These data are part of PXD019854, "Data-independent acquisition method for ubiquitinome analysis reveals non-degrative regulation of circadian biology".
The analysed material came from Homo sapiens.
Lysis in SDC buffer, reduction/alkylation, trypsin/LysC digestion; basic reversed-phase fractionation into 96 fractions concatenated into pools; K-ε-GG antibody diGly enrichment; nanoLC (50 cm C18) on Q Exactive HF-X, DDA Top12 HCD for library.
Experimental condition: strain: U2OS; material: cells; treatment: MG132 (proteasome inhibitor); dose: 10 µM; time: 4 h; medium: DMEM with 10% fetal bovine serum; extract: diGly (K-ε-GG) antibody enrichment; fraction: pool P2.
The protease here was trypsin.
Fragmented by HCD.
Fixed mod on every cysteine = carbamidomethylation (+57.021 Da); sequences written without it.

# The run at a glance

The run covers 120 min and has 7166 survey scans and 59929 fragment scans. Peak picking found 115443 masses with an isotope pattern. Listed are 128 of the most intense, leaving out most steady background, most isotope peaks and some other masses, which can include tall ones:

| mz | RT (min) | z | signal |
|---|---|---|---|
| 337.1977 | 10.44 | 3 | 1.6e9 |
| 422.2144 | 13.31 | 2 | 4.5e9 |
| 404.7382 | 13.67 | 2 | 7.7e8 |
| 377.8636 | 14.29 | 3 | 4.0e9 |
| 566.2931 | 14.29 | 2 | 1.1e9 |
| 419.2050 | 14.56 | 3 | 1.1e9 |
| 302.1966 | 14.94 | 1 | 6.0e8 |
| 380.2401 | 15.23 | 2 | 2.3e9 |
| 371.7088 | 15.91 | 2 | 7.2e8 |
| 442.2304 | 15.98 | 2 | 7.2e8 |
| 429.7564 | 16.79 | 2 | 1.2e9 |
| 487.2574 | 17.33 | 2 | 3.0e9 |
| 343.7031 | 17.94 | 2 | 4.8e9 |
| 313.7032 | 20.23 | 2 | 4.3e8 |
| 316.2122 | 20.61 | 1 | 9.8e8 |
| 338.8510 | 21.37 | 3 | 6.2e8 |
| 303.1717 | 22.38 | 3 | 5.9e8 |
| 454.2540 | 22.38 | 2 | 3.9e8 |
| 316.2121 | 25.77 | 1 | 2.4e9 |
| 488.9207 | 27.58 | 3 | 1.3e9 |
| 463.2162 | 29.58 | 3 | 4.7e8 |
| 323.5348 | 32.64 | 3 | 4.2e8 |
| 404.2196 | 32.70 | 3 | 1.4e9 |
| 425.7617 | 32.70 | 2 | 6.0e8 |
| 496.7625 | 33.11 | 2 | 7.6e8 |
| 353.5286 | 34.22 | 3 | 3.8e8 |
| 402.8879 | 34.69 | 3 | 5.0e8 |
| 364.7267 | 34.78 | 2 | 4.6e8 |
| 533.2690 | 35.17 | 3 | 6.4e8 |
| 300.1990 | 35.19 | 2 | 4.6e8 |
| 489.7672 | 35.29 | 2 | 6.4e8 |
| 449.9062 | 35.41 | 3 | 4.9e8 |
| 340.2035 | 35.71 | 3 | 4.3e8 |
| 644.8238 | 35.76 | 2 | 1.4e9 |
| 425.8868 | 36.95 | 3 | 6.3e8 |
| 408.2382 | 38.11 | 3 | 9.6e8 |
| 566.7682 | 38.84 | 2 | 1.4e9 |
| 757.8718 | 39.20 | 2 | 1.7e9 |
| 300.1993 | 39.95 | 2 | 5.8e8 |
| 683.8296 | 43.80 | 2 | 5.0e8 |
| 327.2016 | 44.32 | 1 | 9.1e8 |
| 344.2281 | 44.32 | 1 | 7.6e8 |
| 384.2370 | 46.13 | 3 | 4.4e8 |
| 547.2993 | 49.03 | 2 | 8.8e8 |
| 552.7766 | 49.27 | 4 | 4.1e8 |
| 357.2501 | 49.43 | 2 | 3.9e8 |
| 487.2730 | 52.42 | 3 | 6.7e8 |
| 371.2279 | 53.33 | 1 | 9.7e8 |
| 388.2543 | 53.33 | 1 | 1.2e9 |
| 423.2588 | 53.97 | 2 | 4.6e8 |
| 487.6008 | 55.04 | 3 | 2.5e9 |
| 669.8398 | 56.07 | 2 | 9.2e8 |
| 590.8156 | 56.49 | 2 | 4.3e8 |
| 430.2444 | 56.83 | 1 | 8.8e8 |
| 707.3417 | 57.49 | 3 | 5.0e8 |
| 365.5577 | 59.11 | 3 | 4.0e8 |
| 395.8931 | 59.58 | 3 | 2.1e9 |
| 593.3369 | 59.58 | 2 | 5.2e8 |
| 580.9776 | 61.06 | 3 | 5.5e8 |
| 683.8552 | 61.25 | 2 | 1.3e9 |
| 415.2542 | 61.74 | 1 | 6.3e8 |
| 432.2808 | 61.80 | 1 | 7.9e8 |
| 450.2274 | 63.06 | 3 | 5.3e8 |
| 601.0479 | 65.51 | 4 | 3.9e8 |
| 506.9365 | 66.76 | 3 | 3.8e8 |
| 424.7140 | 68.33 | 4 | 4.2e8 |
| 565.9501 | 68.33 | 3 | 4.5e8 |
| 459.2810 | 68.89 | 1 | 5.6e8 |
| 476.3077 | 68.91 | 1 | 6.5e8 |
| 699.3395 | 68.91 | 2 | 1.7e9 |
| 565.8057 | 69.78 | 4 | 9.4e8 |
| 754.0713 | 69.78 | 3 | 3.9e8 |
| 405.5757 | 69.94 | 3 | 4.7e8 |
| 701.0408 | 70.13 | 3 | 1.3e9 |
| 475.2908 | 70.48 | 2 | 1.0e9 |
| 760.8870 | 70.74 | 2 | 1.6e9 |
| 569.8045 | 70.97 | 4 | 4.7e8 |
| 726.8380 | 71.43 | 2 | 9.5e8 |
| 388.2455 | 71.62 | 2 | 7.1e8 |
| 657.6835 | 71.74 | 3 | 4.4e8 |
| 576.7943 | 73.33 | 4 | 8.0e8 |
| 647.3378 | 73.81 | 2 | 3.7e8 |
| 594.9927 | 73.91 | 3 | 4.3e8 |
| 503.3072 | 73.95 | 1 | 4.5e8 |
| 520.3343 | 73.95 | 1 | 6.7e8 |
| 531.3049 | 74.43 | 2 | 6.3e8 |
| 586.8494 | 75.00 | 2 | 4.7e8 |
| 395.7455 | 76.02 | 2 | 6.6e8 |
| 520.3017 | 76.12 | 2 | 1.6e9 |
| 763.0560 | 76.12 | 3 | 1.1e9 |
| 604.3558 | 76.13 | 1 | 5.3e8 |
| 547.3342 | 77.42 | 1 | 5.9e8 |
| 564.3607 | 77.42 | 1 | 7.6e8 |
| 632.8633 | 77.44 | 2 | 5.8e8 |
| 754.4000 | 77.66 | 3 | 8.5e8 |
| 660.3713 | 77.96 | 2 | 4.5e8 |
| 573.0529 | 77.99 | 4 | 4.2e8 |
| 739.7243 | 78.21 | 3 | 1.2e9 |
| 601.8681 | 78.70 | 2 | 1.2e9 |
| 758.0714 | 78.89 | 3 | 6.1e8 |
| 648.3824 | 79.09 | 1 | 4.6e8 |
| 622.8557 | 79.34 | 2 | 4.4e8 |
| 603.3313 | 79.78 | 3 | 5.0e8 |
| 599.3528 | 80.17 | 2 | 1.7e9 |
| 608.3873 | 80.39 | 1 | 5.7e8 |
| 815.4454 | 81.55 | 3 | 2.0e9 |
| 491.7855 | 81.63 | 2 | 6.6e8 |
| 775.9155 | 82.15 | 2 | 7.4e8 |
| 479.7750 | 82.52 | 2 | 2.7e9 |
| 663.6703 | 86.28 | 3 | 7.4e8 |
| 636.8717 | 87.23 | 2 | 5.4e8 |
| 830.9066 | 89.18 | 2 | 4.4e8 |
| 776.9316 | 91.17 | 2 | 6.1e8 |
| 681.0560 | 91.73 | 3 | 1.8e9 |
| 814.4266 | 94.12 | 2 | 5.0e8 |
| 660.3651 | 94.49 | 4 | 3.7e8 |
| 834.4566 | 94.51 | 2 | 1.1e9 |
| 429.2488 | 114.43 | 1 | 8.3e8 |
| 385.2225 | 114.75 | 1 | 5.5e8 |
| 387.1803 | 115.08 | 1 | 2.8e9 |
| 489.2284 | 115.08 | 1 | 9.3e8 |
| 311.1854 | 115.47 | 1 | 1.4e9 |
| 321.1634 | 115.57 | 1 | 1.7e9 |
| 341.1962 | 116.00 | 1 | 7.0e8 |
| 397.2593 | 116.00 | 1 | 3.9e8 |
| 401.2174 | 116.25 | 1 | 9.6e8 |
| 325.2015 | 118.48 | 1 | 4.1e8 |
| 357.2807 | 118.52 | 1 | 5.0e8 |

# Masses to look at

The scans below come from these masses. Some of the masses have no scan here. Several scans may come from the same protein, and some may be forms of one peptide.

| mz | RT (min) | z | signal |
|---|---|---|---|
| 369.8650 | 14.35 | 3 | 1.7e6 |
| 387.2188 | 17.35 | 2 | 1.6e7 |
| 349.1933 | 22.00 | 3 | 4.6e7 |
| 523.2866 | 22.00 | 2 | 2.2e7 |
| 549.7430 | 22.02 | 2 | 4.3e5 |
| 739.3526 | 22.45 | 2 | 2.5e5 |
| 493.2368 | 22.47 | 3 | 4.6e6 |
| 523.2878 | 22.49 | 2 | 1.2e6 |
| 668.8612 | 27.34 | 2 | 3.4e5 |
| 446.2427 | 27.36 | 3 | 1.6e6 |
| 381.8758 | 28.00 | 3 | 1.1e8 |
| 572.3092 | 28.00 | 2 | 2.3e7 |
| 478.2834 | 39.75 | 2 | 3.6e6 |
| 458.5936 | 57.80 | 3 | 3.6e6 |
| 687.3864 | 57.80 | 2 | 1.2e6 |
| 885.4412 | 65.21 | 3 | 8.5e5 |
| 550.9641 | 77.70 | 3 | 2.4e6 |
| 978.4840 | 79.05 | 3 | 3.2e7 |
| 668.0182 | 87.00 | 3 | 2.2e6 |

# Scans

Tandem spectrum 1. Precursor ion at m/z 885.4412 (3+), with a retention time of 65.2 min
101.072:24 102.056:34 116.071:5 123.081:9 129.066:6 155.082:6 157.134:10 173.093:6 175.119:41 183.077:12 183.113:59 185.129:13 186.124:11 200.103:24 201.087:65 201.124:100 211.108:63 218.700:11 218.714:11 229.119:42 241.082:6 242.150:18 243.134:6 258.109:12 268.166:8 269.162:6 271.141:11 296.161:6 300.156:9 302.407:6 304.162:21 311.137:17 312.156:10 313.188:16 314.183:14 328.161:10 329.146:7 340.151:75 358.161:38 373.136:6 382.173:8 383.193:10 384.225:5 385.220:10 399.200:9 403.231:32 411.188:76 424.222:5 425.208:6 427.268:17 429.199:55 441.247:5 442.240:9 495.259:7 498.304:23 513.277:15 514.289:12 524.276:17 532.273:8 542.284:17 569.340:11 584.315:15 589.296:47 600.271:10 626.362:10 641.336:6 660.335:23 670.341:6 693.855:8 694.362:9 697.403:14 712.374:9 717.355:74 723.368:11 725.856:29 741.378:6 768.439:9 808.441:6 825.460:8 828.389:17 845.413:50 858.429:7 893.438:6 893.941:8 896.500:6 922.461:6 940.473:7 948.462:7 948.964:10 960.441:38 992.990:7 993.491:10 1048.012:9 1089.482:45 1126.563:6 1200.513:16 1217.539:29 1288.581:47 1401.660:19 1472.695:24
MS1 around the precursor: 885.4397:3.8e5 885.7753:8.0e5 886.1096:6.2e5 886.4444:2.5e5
Identified fragments:
- y1 +R, 175.12
- y2 +E, 304.16
- y3 +V, 403.23
- y4 +E, 532.27
- y5 +G, 589.30
- y6 +A, 660.34
- y7 +G, 717.36
- y8 +Q, 845.41
- y9 +D, 960.44
- y10 +E, 1089.48
- y11 +Q, 1217.54
- y12 +A, 1288.58
- y13 +L, 1401.66
- y14 +A, 1472.70
- y16++ +AK(+114.04), 893.44
- y18++ +AQ, 992.99
- b2 +EV, 229.12
- b3 +E, 358.16
- b4 +A, 429.20
- b5 +I, 542.28
- b6 +Q, 670.34
- b7 +A, 741.38
- b9 +QA, 940.47
- y3-H2O, 385.22
- y8-NH3, 828.39
- y11-NH3, 1200.51
- y11-H2O++, 600.27
- y17-H2O++, 948.46
- y17-NH3++, 948.96
- y19-H2O++, 1048.01
- b2-H2O, 211.11
- b3-H2O, 340.15
- b4-H2O, 411.19
- b5-H2O, 524.28
- b7-H2O, 723.37
- b9-H2O, 922.46
- a1, 102.06
- a2, 201.12
- a5, 514.29
- int(GA), 129.07
- int(AI-CO), 157.13
- int(EA-CO), 173.09
- int(EA-H2O), 183.08
- int(AI), 185.13
- int(QA), 200.10
- int(EA), 201.09
- int(IQ), 242.15
- int(QE), 258.11
- int(AQA), 271.14
- int(VEA), 300.16
- int(AQE-H2O), 311.14
- int(AIQ), 313.19
- int(AK(+114.04)), 314.18
- int(QAQ), 328.16
- int(AQE), 329.15
- int(QED), 373.14
- int(AIQA), 384.23
- int(QAQA), 399.20
- int(K(+114.04)AL), 427.27
- int(IQAQ), 441.25
- int(QAK(+114.04)), 442.24
- int(AK(+114.04)AL), 498.30
- int(AQAK(+114.04)), 513.28
- Q immonium, 101.07
- y16++ isotope, 893.94
- y18++ isotope, 993.49
Best hit: EVEAIQAQAK(+114.04)ALAQEDQGAGEVER, very high

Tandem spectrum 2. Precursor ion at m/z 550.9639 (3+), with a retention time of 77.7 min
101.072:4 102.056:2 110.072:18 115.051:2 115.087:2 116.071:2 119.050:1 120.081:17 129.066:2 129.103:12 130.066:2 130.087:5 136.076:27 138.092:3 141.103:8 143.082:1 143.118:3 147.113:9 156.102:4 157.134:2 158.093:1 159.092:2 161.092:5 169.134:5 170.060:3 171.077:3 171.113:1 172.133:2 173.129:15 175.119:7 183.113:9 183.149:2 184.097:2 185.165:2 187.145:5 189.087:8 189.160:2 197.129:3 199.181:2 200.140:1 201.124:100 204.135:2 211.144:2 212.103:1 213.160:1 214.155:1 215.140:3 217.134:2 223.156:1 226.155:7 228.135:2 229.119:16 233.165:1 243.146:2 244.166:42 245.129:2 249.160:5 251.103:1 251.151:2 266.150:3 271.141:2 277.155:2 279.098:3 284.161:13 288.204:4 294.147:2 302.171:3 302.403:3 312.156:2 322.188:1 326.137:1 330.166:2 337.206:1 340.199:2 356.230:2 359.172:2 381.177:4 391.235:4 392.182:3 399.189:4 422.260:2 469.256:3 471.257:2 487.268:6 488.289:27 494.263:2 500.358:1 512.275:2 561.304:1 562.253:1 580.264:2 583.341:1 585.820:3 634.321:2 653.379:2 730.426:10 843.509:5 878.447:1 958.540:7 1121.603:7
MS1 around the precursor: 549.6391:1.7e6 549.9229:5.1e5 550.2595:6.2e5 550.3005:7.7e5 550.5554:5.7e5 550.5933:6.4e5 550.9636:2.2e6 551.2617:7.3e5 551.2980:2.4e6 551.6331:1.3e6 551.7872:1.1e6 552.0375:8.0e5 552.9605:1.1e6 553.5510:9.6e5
Identified fragments:
- y1 +K, 147.11
- y2 +P, 244.17
- y3 +F, 391.24
- y4 +P, 488.29
- y5 +K(+114.04), 730.43
- y6 +I, 843.51
- y6++, 422.26
- y7 +D, 958.54
- y8 +Y, 1121.60
- y8++, 561.30
- b2 +DL, 229.12
- b3 +T, 330.17
- y1-H2O, 129.10
- y1-NH3, 130.09
- y2-H2O, 226.16
- y4-NH3, 471.26
- b3-H2O, 312.16
- b4-H2O, 399.19
- b5-H2O, 512.28
- a2, 201.12
- a3, 302.17
- int(TS-CO), 161.09
- int(TS-H2O), 171.08
- int(LT-CO), 187.15
- int(TS), 189.09
- int(LT-H2O), 197.13
- int(LT), 215.14
- int(PF-CO), 217.13
- int(PF), 245.13
- int(IY-CO), 249.16
- int(YD-CO), 251.10
- int(IY), 277.16
- int(YD), 279.10
- int(K(+114.04)P), 340.20
- int(IK(+114.04)), 356.23
- int(IYD), 392.18
- int(K(+114.04)PF), 487.27
- int(YDIK(+114.04)), 634.32
- F immonium, 120.08
- Y immonium, 136.08
Best hit: DLTSIYDIK(+114.04)PFPK, very high

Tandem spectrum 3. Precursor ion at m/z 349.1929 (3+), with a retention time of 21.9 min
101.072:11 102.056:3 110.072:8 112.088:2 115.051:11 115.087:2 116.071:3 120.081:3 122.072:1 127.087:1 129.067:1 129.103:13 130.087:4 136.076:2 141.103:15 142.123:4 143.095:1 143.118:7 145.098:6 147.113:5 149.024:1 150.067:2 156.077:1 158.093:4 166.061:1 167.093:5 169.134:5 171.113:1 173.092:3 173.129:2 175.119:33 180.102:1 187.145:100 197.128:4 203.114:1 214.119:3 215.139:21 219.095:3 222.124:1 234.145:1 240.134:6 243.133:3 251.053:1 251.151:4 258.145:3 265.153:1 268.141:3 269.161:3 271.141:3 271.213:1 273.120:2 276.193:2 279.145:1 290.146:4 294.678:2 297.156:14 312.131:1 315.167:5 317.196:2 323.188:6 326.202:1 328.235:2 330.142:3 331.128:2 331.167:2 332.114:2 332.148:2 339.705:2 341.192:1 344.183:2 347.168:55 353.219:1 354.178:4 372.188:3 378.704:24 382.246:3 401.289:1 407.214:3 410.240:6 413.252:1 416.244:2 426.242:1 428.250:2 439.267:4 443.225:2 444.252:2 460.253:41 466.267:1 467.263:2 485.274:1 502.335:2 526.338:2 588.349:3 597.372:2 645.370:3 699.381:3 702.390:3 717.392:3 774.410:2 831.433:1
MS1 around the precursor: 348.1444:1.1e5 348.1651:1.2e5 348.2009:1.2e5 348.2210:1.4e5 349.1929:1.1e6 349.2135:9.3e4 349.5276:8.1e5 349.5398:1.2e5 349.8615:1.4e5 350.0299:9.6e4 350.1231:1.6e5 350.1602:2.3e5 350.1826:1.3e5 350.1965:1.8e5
Identified fragments:
- y1 +R, 175.12
- y2 +D, 290.15
- y3 +G, 347.17
- y4 +L, 460.25
- y5 +K(+114.04), 702.39
- y6 +E, 831.43
- b2 +TL, 215.14
- b3 +E, 344.18
- y1-NH3, 158.09
- y2-NH3, 273.12
- y3-NH3, 330.14
- y4-NH3, 443.23
- y6-H2O++, 407.21
- b2-H2O, 197.13
- a2, 187.15
- int(LG-CO), 143.12
- int(LG), 171.11
- int(LE), 243.13
- int(EK(+114.04)-H2O), 354.18
- int(EK(+114.04)), 372.19
- int(K(+114.04)LG), 413.25
- int(LEK(+114.04)-H2O), 467.26
- int(LEK(+114.04)), 485.27
- E immonium, 102.06
- R-NH3 immonium, 112.09
Best hit: TLEK(+114.04)LGDR, very high

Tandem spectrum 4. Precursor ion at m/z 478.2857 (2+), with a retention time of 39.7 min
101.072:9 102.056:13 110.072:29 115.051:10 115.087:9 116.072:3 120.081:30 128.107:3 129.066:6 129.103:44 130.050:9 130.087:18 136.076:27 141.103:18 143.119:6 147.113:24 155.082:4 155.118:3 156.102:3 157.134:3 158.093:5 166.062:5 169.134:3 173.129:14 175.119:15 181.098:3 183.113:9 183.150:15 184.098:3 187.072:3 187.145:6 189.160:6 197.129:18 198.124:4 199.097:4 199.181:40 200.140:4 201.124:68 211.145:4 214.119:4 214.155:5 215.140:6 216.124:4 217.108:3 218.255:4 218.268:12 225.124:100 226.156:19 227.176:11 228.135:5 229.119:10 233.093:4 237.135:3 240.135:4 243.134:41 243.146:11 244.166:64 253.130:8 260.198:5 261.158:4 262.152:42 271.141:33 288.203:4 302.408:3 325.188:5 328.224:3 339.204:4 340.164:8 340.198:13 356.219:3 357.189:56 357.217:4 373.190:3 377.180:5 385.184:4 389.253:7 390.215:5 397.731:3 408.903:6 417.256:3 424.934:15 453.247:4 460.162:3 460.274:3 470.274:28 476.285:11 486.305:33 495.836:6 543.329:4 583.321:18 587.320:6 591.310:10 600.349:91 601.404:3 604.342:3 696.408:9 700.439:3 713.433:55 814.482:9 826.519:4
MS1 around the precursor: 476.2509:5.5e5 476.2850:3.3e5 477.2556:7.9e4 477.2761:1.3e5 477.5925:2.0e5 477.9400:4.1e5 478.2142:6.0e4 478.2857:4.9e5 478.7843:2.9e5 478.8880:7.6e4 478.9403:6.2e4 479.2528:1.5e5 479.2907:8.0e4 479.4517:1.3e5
Identified fragments:
- y1 +K, 147.11
- y2 +P, 244.17
- y3 +K(+114.04), 486.31
- y4 +N, 600.35
- y5 +L, 713.43
- y5++, 357.22
- y6 +L, 826.52
- b1 +(+42.01)-S, 130.05
- b2 +L, 243.13
- b3 +L, 356.22
- y1-H2O, 129.10
- y1-NH3, 130.09
- y2-H2O, 226.16
- y4-NH3, 583.32
- y5-NH3, 696.41
- b2-H2O, 225.12
- a1, 102.06
- a2, 215.14
- a3, 328.22
- int(LNK(+114.04)), 470.27
Best hit: (+42.01)-SLLNK(+114.04)PK, high

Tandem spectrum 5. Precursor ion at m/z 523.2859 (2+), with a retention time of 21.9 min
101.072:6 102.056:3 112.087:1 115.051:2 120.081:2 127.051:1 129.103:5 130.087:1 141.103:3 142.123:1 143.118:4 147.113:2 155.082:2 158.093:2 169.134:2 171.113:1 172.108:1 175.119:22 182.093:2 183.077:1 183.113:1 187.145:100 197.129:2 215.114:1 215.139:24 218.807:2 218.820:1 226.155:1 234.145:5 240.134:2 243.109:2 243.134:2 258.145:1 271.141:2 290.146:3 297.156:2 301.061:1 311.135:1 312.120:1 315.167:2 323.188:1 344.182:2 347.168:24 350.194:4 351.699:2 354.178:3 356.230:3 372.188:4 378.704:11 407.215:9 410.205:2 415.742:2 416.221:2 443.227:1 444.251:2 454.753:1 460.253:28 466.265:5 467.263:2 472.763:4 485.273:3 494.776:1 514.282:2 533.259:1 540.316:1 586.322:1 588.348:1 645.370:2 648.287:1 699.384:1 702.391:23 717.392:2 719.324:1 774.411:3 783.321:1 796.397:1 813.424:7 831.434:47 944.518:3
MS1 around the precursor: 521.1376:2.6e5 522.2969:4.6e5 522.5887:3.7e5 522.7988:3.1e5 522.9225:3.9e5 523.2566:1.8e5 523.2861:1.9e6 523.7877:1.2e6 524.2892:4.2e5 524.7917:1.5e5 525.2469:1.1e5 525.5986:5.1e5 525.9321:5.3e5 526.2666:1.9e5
Same neutral mass as scan 3, at another charge and at about the same time. Recurring here: scan 3's b2, b3, y1, y2, y3, y4, y5 and y6.
Identified fragments:
- y1 +R, 175.12
- y2 +D, 290.15
- y3 +G, 347.17
- y4 +L, 460.25
- y5 +K(+114.04), 702.39
- y5++, 351.70
- y6 +E, 831.43
- y6++, 416.22
- y7 +L, 944.52
- y7++, 472.76
- b2 +TL, 215.14
- b3 +E, 344.18
- b4 +K(+114.04), 586.32
- y1-NH3, 158.09
- y4-NH3, 443.23
- y6-H2O, 813.42
- y6-H2O++, 407.22
- b2-H2O, 197.13
- a2, 187.15
- p-H2O++, 514.28
- int(LG-CO), 143.12
- int(LG), 171.11
- int(LE), 243.13
- int(EK(+114.04)-H2O), 354.18
- int(K(+114.04)L), 356.23
- int(EK(+114.04)), 372.19
- int(LEK(+114.04)-H2O), 467.26
- int(LEK(+114.04)), 485.27
- E immonium, 102.06
- R-NH3 immonium, 112.09
Best hit: TLEK(+114.04)LGDR, very high

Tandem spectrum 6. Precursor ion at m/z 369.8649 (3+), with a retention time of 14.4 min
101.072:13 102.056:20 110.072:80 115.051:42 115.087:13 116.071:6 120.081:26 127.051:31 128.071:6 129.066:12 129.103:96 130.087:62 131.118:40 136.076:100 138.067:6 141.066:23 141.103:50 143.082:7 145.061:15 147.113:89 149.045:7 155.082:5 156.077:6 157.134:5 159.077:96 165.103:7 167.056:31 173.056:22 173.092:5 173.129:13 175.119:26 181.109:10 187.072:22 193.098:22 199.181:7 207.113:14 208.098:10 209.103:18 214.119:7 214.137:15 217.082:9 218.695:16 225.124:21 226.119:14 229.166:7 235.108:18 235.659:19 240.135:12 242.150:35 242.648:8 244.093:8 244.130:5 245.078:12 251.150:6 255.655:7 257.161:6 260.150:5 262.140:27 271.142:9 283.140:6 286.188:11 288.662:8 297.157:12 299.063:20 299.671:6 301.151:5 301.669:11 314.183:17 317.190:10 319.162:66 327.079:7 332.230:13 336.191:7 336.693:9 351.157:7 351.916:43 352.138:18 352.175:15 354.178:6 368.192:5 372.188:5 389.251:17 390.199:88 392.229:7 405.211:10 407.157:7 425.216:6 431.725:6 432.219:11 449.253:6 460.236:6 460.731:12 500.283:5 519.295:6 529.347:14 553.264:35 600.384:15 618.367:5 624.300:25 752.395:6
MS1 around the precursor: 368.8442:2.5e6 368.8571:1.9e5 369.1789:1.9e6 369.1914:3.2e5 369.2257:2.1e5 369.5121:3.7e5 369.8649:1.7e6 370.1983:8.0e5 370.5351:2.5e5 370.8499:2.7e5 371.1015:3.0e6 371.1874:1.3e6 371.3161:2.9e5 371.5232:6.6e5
Identified fragments:
- y1 +K, 147.11
- y2 +D, 262.14
- y3 +G, 319.16
- y4 +A, 390.20
- y5 +Y, 553.26
- y6 +A, 624.30
- b2 +LQ, 242.15
- b3++ +K(+114.04), 242.65
- y1-H2O, 129.10
- y1-NH3, 130.09
- y2-H2O, 244.13
- y3-H2O, 301.15
- y4-H2O, 372.19
- b2-NH3, 225.12
- int(AGD), 244.09
- int(YAGD), 407.16
- Q immonium, 101.07
- Y immonium, 136.08
Best hit: LQK(+114.04)AYAGDK, very high

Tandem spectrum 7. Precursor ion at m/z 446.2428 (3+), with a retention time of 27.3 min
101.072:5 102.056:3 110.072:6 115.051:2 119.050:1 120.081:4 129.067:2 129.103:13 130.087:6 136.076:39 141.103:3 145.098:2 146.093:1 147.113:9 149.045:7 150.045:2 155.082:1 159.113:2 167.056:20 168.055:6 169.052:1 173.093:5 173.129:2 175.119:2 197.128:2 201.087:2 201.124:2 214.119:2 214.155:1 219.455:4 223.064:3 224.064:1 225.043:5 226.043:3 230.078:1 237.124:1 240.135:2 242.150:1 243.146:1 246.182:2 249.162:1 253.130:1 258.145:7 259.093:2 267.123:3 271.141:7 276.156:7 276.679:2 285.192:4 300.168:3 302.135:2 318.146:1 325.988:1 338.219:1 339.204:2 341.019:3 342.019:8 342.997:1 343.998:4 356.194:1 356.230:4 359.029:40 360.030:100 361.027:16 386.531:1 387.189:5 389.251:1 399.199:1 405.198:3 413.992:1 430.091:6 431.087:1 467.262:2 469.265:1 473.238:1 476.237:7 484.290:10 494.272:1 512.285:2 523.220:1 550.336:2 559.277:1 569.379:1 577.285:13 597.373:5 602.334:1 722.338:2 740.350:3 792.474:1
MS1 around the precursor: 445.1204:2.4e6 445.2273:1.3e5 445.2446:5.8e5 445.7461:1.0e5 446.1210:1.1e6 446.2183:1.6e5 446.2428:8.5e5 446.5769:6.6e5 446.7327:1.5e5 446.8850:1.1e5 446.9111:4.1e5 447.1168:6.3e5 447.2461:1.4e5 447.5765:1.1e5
Identified fragments:
- y1 +K, 147.11
- y2 +E, 276.16
- y3 +E, 405.20
- y4 +A, 476.24
- y5 +T, 577.29
- y6 +Y, 740.35
- b2 +LK(+114.04), 356.23
- b3 +Q, 484.29
- b4 +I, 597.37
- y1-H2O, 129.10
- y1-NH3, 130.09
- y2-H2O, 258.15
- y3-H2O, 387.19
- y5-H2O, 559.28
- y6-H2O, 722.34
- b2-H2O, 338.22
- b2-NH3, 339.20
- b3-NH3, 467.26
- a4, 569.38
- int(TAE), 302.14
- Q immonium, 101.07
- E immonium, 102.06
- Y immonium, 136.08
Best hit: LK(+114.04)QIYTAEEK, very high

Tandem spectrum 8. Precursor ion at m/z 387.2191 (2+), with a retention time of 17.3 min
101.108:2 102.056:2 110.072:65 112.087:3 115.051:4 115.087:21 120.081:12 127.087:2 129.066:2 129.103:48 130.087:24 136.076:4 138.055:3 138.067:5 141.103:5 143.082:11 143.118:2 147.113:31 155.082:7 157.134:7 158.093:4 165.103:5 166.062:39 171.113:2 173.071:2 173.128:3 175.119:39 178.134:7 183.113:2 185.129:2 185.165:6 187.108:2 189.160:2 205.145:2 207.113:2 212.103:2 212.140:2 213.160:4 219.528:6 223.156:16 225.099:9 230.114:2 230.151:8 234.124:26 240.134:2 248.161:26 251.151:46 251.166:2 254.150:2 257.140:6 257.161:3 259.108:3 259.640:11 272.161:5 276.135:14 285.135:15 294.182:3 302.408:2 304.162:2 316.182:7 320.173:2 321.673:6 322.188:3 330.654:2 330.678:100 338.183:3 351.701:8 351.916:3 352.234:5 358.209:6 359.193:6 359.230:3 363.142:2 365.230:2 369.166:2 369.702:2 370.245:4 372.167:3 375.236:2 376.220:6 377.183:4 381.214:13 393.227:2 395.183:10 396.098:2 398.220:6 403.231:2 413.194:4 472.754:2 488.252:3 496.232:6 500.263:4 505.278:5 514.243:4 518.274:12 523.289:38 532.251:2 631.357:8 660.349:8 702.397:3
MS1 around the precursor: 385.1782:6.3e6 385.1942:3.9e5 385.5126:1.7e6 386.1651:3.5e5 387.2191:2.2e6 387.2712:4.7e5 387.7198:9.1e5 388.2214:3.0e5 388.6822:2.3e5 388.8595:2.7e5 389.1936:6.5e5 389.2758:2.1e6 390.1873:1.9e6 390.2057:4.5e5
Identified fragments:
- y1 +K, 147.11
- y2 +F, 294.18
- y3 +S, 381.21
- y4 +H, 518.27
- y4++, 259.64
- y5 +L, 631.36
- y5++, 316.18
- y6 +A, 702.40
- y6++, 351.70
- b2 +AA, 143.08
- b4 +LH, 393.23
- y1-H2O, 129.10
- y1-NH3, 130.09
- y4-H2O, 500.26
- a2, 115.09
- a4, 365.23
- int(LHS-H2O), 320.17
- int(ALH), 322.19
- int(LHS), 338.18
- int(HSF), 372.17
- K immonium, 101.11
- H immonium, 110.07
- F immonium, 120.08
Best hit: AALHSFK, very high

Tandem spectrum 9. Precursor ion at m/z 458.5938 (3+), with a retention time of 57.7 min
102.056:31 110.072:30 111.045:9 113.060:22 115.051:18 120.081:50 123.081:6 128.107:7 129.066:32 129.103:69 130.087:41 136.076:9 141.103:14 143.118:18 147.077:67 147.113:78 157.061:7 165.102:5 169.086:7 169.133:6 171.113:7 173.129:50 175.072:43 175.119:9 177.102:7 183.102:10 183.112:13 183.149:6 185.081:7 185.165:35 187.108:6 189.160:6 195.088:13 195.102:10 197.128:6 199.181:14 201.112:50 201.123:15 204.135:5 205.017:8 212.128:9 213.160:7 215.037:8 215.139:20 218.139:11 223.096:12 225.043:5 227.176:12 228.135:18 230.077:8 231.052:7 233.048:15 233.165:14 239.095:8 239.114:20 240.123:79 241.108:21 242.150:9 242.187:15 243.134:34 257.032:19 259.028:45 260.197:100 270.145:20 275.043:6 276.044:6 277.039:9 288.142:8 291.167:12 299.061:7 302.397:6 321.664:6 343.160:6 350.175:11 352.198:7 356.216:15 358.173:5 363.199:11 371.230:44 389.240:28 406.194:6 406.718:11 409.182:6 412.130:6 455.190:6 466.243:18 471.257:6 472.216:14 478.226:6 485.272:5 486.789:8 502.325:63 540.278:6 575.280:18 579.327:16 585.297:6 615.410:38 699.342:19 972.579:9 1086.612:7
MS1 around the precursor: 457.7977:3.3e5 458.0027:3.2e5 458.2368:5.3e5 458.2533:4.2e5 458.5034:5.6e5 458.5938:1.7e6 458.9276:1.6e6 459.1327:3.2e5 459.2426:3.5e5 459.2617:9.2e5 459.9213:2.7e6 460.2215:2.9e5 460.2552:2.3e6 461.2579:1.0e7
Identified fragments:
- y1 +K, 147.11
- y2 +L, 260.20
- y3 +E, 389.24
- y4 +I, 502.33
- y5 +I, 615.41
- y7 +DK(+114.04), 972.58
- y7++, 486.79
- y8 +N, 1086.61
- b2 +SS, 175.07
- y1-H2O, 129.10
- y1-NH3, 130.09
- y2-H2O, 242.19
- y3-H2O, 371.23
- b2-H2O, 157.06
- b3-H2O, 270.15
- a2, 147.08
- int(IND), 343.16
- int(IIE), 356.22
- int(DK(+114.04)I), 471.26
- int(NDK(+114.04)), 472.22
- int(INDK(+114.04)), 585.30
- E immonium, 102.06
Best hit: SSINDK(+114.04)IIELK, very high

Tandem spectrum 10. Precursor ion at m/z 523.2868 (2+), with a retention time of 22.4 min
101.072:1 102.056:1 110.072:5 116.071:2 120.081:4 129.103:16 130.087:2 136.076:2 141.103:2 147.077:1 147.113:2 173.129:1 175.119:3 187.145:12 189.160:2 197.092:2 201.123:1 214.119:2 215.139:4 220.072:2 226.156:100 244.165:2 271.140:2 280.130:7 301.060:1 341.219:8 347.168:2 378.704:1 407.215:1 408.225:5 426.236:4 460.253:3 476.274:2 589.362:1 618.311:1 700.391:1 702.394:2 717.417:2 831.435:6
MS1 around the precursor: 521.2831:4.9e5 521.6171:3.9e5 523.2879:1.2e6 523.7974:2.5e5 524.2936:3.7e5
Same precursor as scan 5. Recurring here: scan 5's b2, y1, y3, y4, y5 and y6.
Identified fragments:
- y1 +R, 175.12
- y3 +GD, 347.17
- y4 +L, 460.25
- y5 +K(+114.04), 702.39
- y6 +E, 831.44
- b2 +TL, 215.14
- y6-H2O++, 407.22
- a2, 187.15
- E immonium, 102.06
Best hit: TLEK(+114.04)LGDR, very high

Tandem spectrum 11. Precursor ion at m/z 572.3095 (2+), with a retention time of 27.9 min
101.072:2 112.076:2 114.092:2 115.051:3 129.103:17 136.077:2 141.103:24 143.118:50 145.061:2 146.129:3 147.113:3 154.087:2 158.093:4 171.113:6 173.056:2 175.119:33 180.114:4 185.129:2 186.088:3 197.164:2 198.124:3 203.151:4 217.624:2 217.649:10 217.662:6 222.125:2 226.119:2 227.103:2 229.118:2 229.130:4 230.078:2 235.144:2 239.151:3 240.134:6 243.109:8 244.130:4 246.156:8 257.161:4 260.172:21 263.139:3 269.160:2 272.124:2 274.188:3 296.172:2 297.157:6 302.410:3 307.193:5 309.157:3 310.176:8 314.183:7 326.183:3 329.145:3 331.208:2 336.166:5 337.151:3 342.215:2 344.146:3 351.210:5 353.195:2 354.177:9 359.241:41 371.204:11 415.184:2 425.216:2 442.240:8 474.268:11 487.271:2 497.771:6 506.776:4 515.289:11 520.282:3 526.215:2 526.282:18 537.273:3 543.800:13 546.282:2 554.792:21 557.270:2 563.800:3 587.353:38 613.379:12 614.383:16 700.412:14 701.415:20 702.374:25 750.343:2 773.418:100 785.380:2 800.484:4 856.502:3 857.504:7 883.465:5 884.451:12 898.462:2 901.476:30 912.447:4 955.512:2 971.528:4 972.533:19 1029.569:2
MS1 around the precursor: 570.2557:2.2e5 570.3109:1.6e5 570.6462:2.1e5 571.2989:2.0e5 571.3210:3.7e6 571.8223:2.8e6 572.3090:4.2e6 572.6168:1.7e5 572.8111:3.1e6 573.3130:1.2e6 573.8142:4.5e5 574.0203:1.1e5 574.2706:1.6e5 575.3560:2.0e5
Identified fragments:
- y1 +R, 175.12
- y2 +A, 246.16
- y3 +L, 359.24
- y4 +D, 474.27
- y5 +L, 587.35
- y6 +D, 702.37
- y7 +A, 773.42
- y8 +Q, 901.48
- b2 +K(+114.04)Q, 371.20
- b3 +A, 442.24
- b4 +D, 557.27
- b6 +LD, 785.38
- b7 +L, 898.46
- y1-NH3, 158.09
- y2-NH3, 229.13
- y3-NH3, 342.22
- y8-H2O, 883.47
- y8-NH3, 884.45
- b2-H2O, 353.20
- b2-NH3, 354.18
- b3-NH3, 425.22
- p-NH3++, 563.80
- int(LA), 185.13
- int(DL), 229.12
- int(DLD), 344.15
- int(ADLD), 415.18
- Q immonium, 101.07
Best hit: K(+114.04)QADLDLAR, very high

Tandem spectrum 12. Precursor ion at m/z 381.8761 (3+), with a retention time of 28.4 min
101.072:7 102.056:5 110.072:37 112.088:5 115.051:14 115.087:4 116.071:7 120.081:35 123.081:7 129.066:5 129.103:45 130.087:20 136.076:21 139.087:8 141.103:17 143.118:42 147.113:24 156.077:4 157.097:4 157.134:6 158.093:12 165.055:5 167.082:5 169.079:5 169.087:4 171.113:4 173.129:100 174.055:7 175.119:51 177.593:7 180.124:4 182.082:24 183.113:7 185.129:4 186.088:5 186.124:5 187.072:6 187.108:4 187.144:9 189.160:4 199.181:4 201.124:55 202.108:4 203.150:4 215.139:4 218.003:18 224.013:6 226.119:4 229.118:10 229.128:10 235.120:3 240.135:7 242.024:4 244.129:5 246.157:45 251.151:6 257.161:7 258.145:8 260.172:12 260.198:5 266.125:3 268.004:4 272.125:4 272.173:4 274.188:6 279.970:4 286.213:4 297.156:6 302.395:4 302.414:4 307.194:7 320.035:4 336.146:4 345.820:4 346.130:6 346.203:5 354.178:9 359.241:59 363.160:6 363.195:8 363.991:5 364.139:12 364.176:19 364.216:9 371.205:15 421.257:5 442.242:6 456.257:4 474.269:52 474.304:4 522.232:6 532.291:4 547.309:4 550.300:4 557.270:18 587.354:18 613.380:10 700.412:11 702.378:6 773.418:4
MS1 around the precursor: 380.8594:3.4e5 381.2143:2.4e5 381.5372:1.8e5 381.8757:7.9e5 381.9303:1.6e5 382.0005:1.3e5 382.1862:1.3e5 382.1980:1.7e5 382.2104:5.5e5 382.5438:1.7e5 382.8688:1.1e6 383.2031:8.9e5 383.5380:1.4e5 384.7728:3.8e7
The same neutral mass as scan 11, in a different charge state and at about the same time. Recurring here: scan 11's b4, y1, y2, y3, y4, y5, y6 and y7.
Identified fragments:
- y1 +R, 175.12
- y2 +A, 246.16
- y3 +L, 359.24
- y3++, 180.12
- y4 +D, 474.27
- y5 +L, 587.35
- y6 +D, 702.38
- y7 +A, 773.42
- b2 +K(+114.04)Q, 371.21
- b3 +A, 442.24
- b4 +D, 557.27
- y1-NH3, 158.09
- y2-NH3, 229.13
- y4-H2O, 456.26
- b2-NH3, 354.18
- b2-NH3++, 177.59
- Q immonium, 101.07
- R-NH3 immonium, 112.09
Best hit: K(+114.04)QADLDLAR, very high

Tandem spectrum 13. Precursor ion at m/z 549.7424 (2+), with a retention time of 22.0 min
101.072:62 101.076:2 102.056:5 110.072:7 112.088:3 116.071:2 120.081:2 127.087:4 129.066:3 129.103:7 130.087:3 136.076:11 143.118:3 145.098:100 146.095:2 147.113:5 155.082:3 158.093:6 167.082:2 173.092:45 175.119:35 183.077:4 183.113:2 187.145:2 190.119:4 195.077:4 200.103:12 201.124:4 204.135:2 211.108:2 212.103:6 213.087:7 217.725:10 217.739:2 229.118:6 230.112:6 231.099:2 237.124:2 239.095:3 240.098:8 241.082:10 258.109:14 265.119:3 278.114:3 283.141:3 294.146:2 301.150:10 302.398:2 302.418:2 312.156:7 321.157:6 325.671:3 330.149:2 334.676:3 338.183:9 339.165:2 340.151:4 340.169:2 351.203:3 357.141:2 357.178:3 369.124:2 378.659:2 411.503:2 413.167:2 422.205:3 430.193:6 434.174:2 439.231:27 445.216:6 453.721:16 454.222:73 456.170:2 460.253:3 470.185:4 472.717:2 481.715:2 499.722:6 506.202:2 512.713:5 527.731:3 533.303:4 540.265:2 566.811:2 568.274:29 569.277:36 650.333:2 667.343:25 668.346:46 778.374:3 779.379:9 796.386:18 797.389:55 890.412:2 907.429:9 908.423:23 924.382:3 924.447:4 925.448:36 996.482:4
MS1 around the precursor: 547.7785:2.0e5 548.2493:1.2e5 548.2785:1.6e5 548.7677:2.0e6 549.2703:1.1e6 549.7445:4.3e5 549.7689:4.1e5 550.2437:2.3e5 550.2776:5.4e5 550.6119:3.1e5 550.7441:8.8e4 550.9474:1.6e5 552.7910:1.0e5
Identified fragments: none
Best hit: none found
Part of the spectrum fits: TAQEVETYR (2+), giving b2 173.09, y1 175.12, b3 301.15, y2 338.18, b4 430.19, y3 439.23, y4 568.27, y5 667.34, y6 796.39, y7 924.45

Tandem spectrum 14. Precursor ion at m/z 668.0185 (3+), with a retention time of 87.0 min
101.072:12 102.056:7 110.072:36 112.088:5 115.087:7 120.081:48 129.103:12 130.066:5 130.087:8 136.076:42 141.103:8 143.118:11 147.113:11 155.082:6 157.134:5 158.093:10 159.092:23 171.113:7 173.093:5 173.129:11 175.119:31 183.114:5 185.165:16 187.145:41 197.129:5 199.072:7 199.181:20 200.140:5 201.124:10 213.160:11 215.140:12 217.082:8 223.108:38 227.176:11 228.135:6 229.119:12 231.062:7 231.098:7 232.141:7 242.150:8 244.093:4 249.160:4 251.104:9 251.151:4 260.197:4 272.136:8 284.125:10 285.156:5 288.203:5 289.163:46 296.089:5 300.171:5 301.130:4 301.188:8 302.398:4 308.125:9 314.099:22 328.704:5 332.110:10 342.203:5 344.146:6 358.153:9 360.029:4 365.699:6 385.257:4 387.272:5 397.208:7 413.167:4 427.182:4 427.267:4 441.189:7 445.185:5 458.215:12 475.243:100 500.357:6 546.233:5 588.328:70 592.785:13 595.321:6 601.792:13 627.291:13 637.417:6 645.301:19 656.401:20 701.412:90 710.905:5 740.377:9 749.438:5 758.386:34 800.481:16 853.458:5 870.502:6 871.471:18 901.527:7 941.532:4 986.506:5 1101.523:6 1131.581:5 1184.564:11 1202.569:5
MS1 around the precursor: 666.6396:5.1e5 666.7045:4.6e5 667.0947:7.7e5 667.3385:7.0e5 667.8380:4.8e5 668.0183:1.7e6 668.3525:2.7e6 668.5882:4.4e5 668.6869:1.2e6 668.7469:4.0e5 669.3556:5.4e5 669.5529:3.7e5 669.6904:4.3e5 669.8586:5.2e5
Identified fragments:
- y1 +R, 175.12
- y2 +G, 232.14
- y3 +G, 289.16
- y4 +W, 475.24
- y5 +L, 588.33
- y6 +L, 701.41
- y7 +V, 800.48
- y8 +T, 901.53
- y10 +DD, 1131.58
- b3 +YGH, 358.15
- b4 +S, 445.19
- b5 +T, 546.23
- b6 +V, 645.30
- b7 +L, 758.39
- b8 +I, 871.47
- b9 +D, 986.51
- b10 +D, 1101.52
- b11 +T, 1202.57
- b11++, 601.79
- y1-NH3, 158.09
- y3-NH3, 272.14
- y4-NH3, 458.22
- b6-H2O, 627.29
- b7-H2O, 740.38
- b8-H2O, 853.46
- b11-H2O, 1184.56
- b11-H2O++, 592.79
- int(TV-CO), 173.13
- int(TV-H2O), 183.11
- int(VL-CO), 185.17
- int(DT-H2O), 199.07
- int(LI-CO), 199.18
- int(TV), 201.12
- int(VL), 213.16
- int(DT), 217.08
- int(LI), 227.18
- int(ID), 229.12
- int(DD), 231.06
- int(LW), 300.17
- int(WGG), 301.13
- int(DDT-H2O), 314.10
- int(DDT), 332.11
- int(LID), 342.20
- int(IDD), 344.15
- H immonium, 110.07
- R-NH3 immonium, 112.09
- Y immonium, 136.08
- W immonium, 159.09
Best hit: YGHSTVLIDDTVLLWGGR, very high

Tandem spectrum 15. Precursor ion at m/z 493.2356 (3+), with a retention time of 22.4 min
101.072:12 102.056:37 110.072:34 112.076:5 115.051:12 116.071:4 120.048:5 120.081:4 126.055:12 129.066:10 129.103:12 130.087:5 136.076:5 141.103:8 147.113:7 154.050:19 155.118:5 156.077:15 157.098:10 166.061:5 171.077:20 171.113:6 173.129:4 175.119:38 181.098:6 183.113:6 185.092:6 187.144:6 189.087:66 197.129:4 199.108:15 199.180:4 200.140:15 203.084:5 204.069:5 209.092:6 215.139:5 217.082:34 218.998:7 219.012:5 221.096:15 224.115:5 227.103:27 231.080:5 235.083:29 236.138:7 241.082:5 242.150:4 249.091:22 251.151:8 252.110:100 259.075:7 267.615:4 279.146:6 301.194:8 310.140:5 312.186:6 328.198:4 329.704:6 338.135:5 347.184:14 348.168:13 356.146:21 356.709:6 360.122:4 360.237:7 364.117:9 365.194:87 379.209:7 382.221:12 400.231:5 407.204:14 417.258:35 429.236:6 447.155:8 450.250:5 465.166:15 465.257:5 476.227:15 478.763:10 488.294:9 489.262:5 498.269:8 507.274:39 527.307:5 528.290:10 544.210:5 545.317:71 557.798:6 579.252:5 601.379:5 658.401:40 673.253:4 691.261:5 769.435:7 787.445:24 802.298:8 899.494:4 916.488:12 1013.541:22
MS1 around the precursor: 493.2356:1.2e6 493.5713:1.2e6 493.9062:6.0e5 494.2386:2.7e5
Identified fragments:
- y1 +R, 175.12
- y2 +K(+114.04), 417.26
- y3 +Q, 545.32
- y4 +L, 658.40
- y4++, 329.70
- y5 +E, 787.45
- y6 +E, 916.49
- y7 +P, 1013.54
- y7++, 507.27
- y8++ +T, 557.80
- b2 +SE, 217.08
- b3 +M(+15.99), 364.12
- b4 +T, 465.17
- b6 +PE, 691.26
- y2-NH3, 400.23
- y3-H2O, 527.31
- y3-NH3, 528.29
- y5-H2O, 769.44
- y7-H2O++, 498.27
- b4-H2O, 447.16
- b5-H2O, 544.21
- b6-H2O, 673.25
- b7-H2O, 802.30
- a2, 189.09
- int(PEE-H2O), 338.14
- int(PEE), 356.15
- Q immonium, 101.07
- E immonium, 102.06
Best hit: SEM(+15.99)TPEELQK(+114.04)R, very high

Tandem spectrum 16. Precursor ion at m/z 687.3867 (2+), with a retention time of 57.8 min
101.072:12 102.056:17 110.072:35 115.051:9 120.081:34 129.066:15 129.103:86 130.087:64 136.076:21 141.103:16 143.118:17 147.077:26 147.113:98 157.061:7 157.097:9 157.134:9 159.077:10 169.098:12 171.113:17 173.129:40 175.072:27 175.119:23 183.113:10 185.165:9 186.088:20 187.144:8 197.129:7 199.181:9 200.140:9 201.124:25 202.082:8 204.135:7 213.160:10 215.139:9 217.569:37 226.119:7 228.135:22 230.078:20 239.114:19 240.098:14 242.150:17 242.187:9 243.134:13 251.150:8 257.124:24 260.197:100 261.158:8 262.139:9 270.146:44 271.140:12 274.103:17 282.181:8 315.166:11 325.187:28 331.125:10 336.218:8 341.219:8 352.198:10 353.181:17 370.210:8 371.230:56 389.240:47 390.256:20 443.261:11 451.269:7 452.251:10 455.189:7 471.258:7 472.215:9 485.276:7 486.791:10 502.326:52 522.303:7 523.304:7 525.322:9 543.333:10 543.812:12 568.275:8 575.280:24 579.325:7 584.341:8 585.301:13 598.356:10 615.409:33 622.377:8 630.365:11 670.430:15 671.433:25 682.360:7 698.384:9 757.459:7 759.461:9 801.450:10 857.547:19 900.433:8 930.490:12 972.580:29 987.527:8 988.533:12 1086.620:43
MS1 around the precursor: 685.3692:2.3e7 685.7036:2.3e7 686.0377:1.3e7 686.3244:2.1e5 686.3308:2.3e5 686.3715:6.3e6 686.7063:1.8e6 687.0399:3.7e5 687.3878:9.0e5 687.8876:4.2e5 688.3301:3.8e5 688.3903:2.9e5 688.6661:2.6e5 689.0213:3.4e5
The same neutral mass as scan 9, in a different charge state and at about the same time. The peaks in common include that scan's y1, y2, y3, y4, y5, y7, y7++ and y8.
Identified fragments:
- y1 +K, 147.11
- y2 +L, 260.20
- y3 +E, 389.24
- y4 +I, 502.33
- y5 +I, 615.41
- y6 +K(+114.04), 857.55
- y7 +D, 972.58
- y7++, 486.79
- y8 +N, 1086.62
- y8++, 543.81
- b2 +SS, 175.07
- y1-H2O, 129.10
- y1-NH3, 130.09
- y2-H2O, 242.19
- y3-H2O, 371.23
- b2-H2O, 157.06
- b3-H2O, 270.15
- a2, 147.08
- int(SIN), 315.17
- int(DK(+114.04)I), 471.26
- int(NDK(+114.04)), 472.22
- int(DK(+114.04)II), 584.34
- int(INDK(+114.04)), 585.30
- int(K(+114.04)IIE), 598.36
- E immonium, 102.06
Best hit: SSINDK(+114.04)IIELK, very high

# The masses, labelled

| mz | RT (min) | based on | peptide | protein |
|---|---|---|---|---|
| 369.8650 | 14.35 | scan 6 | LQK(+114.04)AYAGDK | SPTBN2 |
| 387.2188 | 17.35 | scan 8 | AALHSFK | SREBF1 |
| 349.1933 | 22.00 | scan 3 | TLEK(+114.04)LGDR | SREBF1 |
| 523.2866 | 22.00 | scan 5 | TLEK(+114.04)LGDR | SREBF1 |
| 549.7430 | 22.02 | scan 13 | unassigned | - |
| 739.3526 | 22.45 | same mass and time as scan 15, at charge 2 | SEM(+15.99)TPEELQK(+114.04)R | SNRPD2 |
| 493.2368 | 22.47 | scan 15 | SEM(+15.99)TPEELQK(+114.04)R | SNRPD2 |
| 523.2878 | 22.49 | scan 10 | TLEK(+114.04)LGDR | SREBF1 |
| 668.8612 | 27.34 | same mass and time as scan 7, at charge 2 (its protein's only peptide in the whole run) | LK(+114.04)QIYTAEEK | SMC5 (rests on one peptide) |
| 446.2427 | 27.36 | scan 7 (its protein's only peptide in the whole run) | LK(+114.04)QIYTAEEK | SMC5 (rests on one peptide) |
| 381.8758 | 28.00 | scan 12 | K(+114.04)QADLDLAR | SREBF1 (or a close relative) |
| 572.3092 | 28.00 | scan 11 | K(+114.04)QADLDLAR | SREBF1 (or a close relative) |
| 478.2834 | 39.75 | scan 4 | (+42.01)-SLLNK(+114.04)PK | SNRPD2 |
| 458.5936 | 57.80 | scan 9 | SSINDK(+114.04)IIELK | SREBF1 (or a close relative) |
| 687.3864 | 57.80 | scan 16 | SSINDK(+114.04)IIELK | SREBF1 (or a close relative) |
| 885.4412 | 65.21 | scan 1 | EVEAIQAQAK(+114.04)ALAQEDQGAGEVER | SPTBN2 |
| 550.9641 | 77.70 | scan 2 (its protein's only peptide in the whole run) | DLTSIYDIK(+114.04)PFPK | SPMIP4 (rests on one peptide) |
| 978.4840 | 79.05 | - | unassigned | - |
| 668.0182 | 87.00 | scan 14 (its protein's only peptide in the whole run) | YGHSTVLIDDTVLLWGGR | KLHDC3 (rests on one peptide) |

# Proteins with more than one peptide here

- Scans 1 and 6: 2 peptides of Spectrin beta chain, non-erythrocytic 2 (SPTBN2, O15020). These scans cover residues 1438-1461 and 1866-1874 of its 2390 residues.
- Scans 3, 5, 8, 9, 10, 11, 12 and 16: 4 peptides of Sterol regulatory element-binding protein 1 (SREBF1, P36956). These scans cover residues 337-347, 587-595, 918-924 and 1118-1125 of its 1147 residues. 2 of the peptides could also come from a close relative.
- Scans 4 and 15: 2 peptides of Small nuclear ribonucleoprotein Sm D2 (SNRPD2, P62316). These scans cover residues 2-19 of its 118 residues.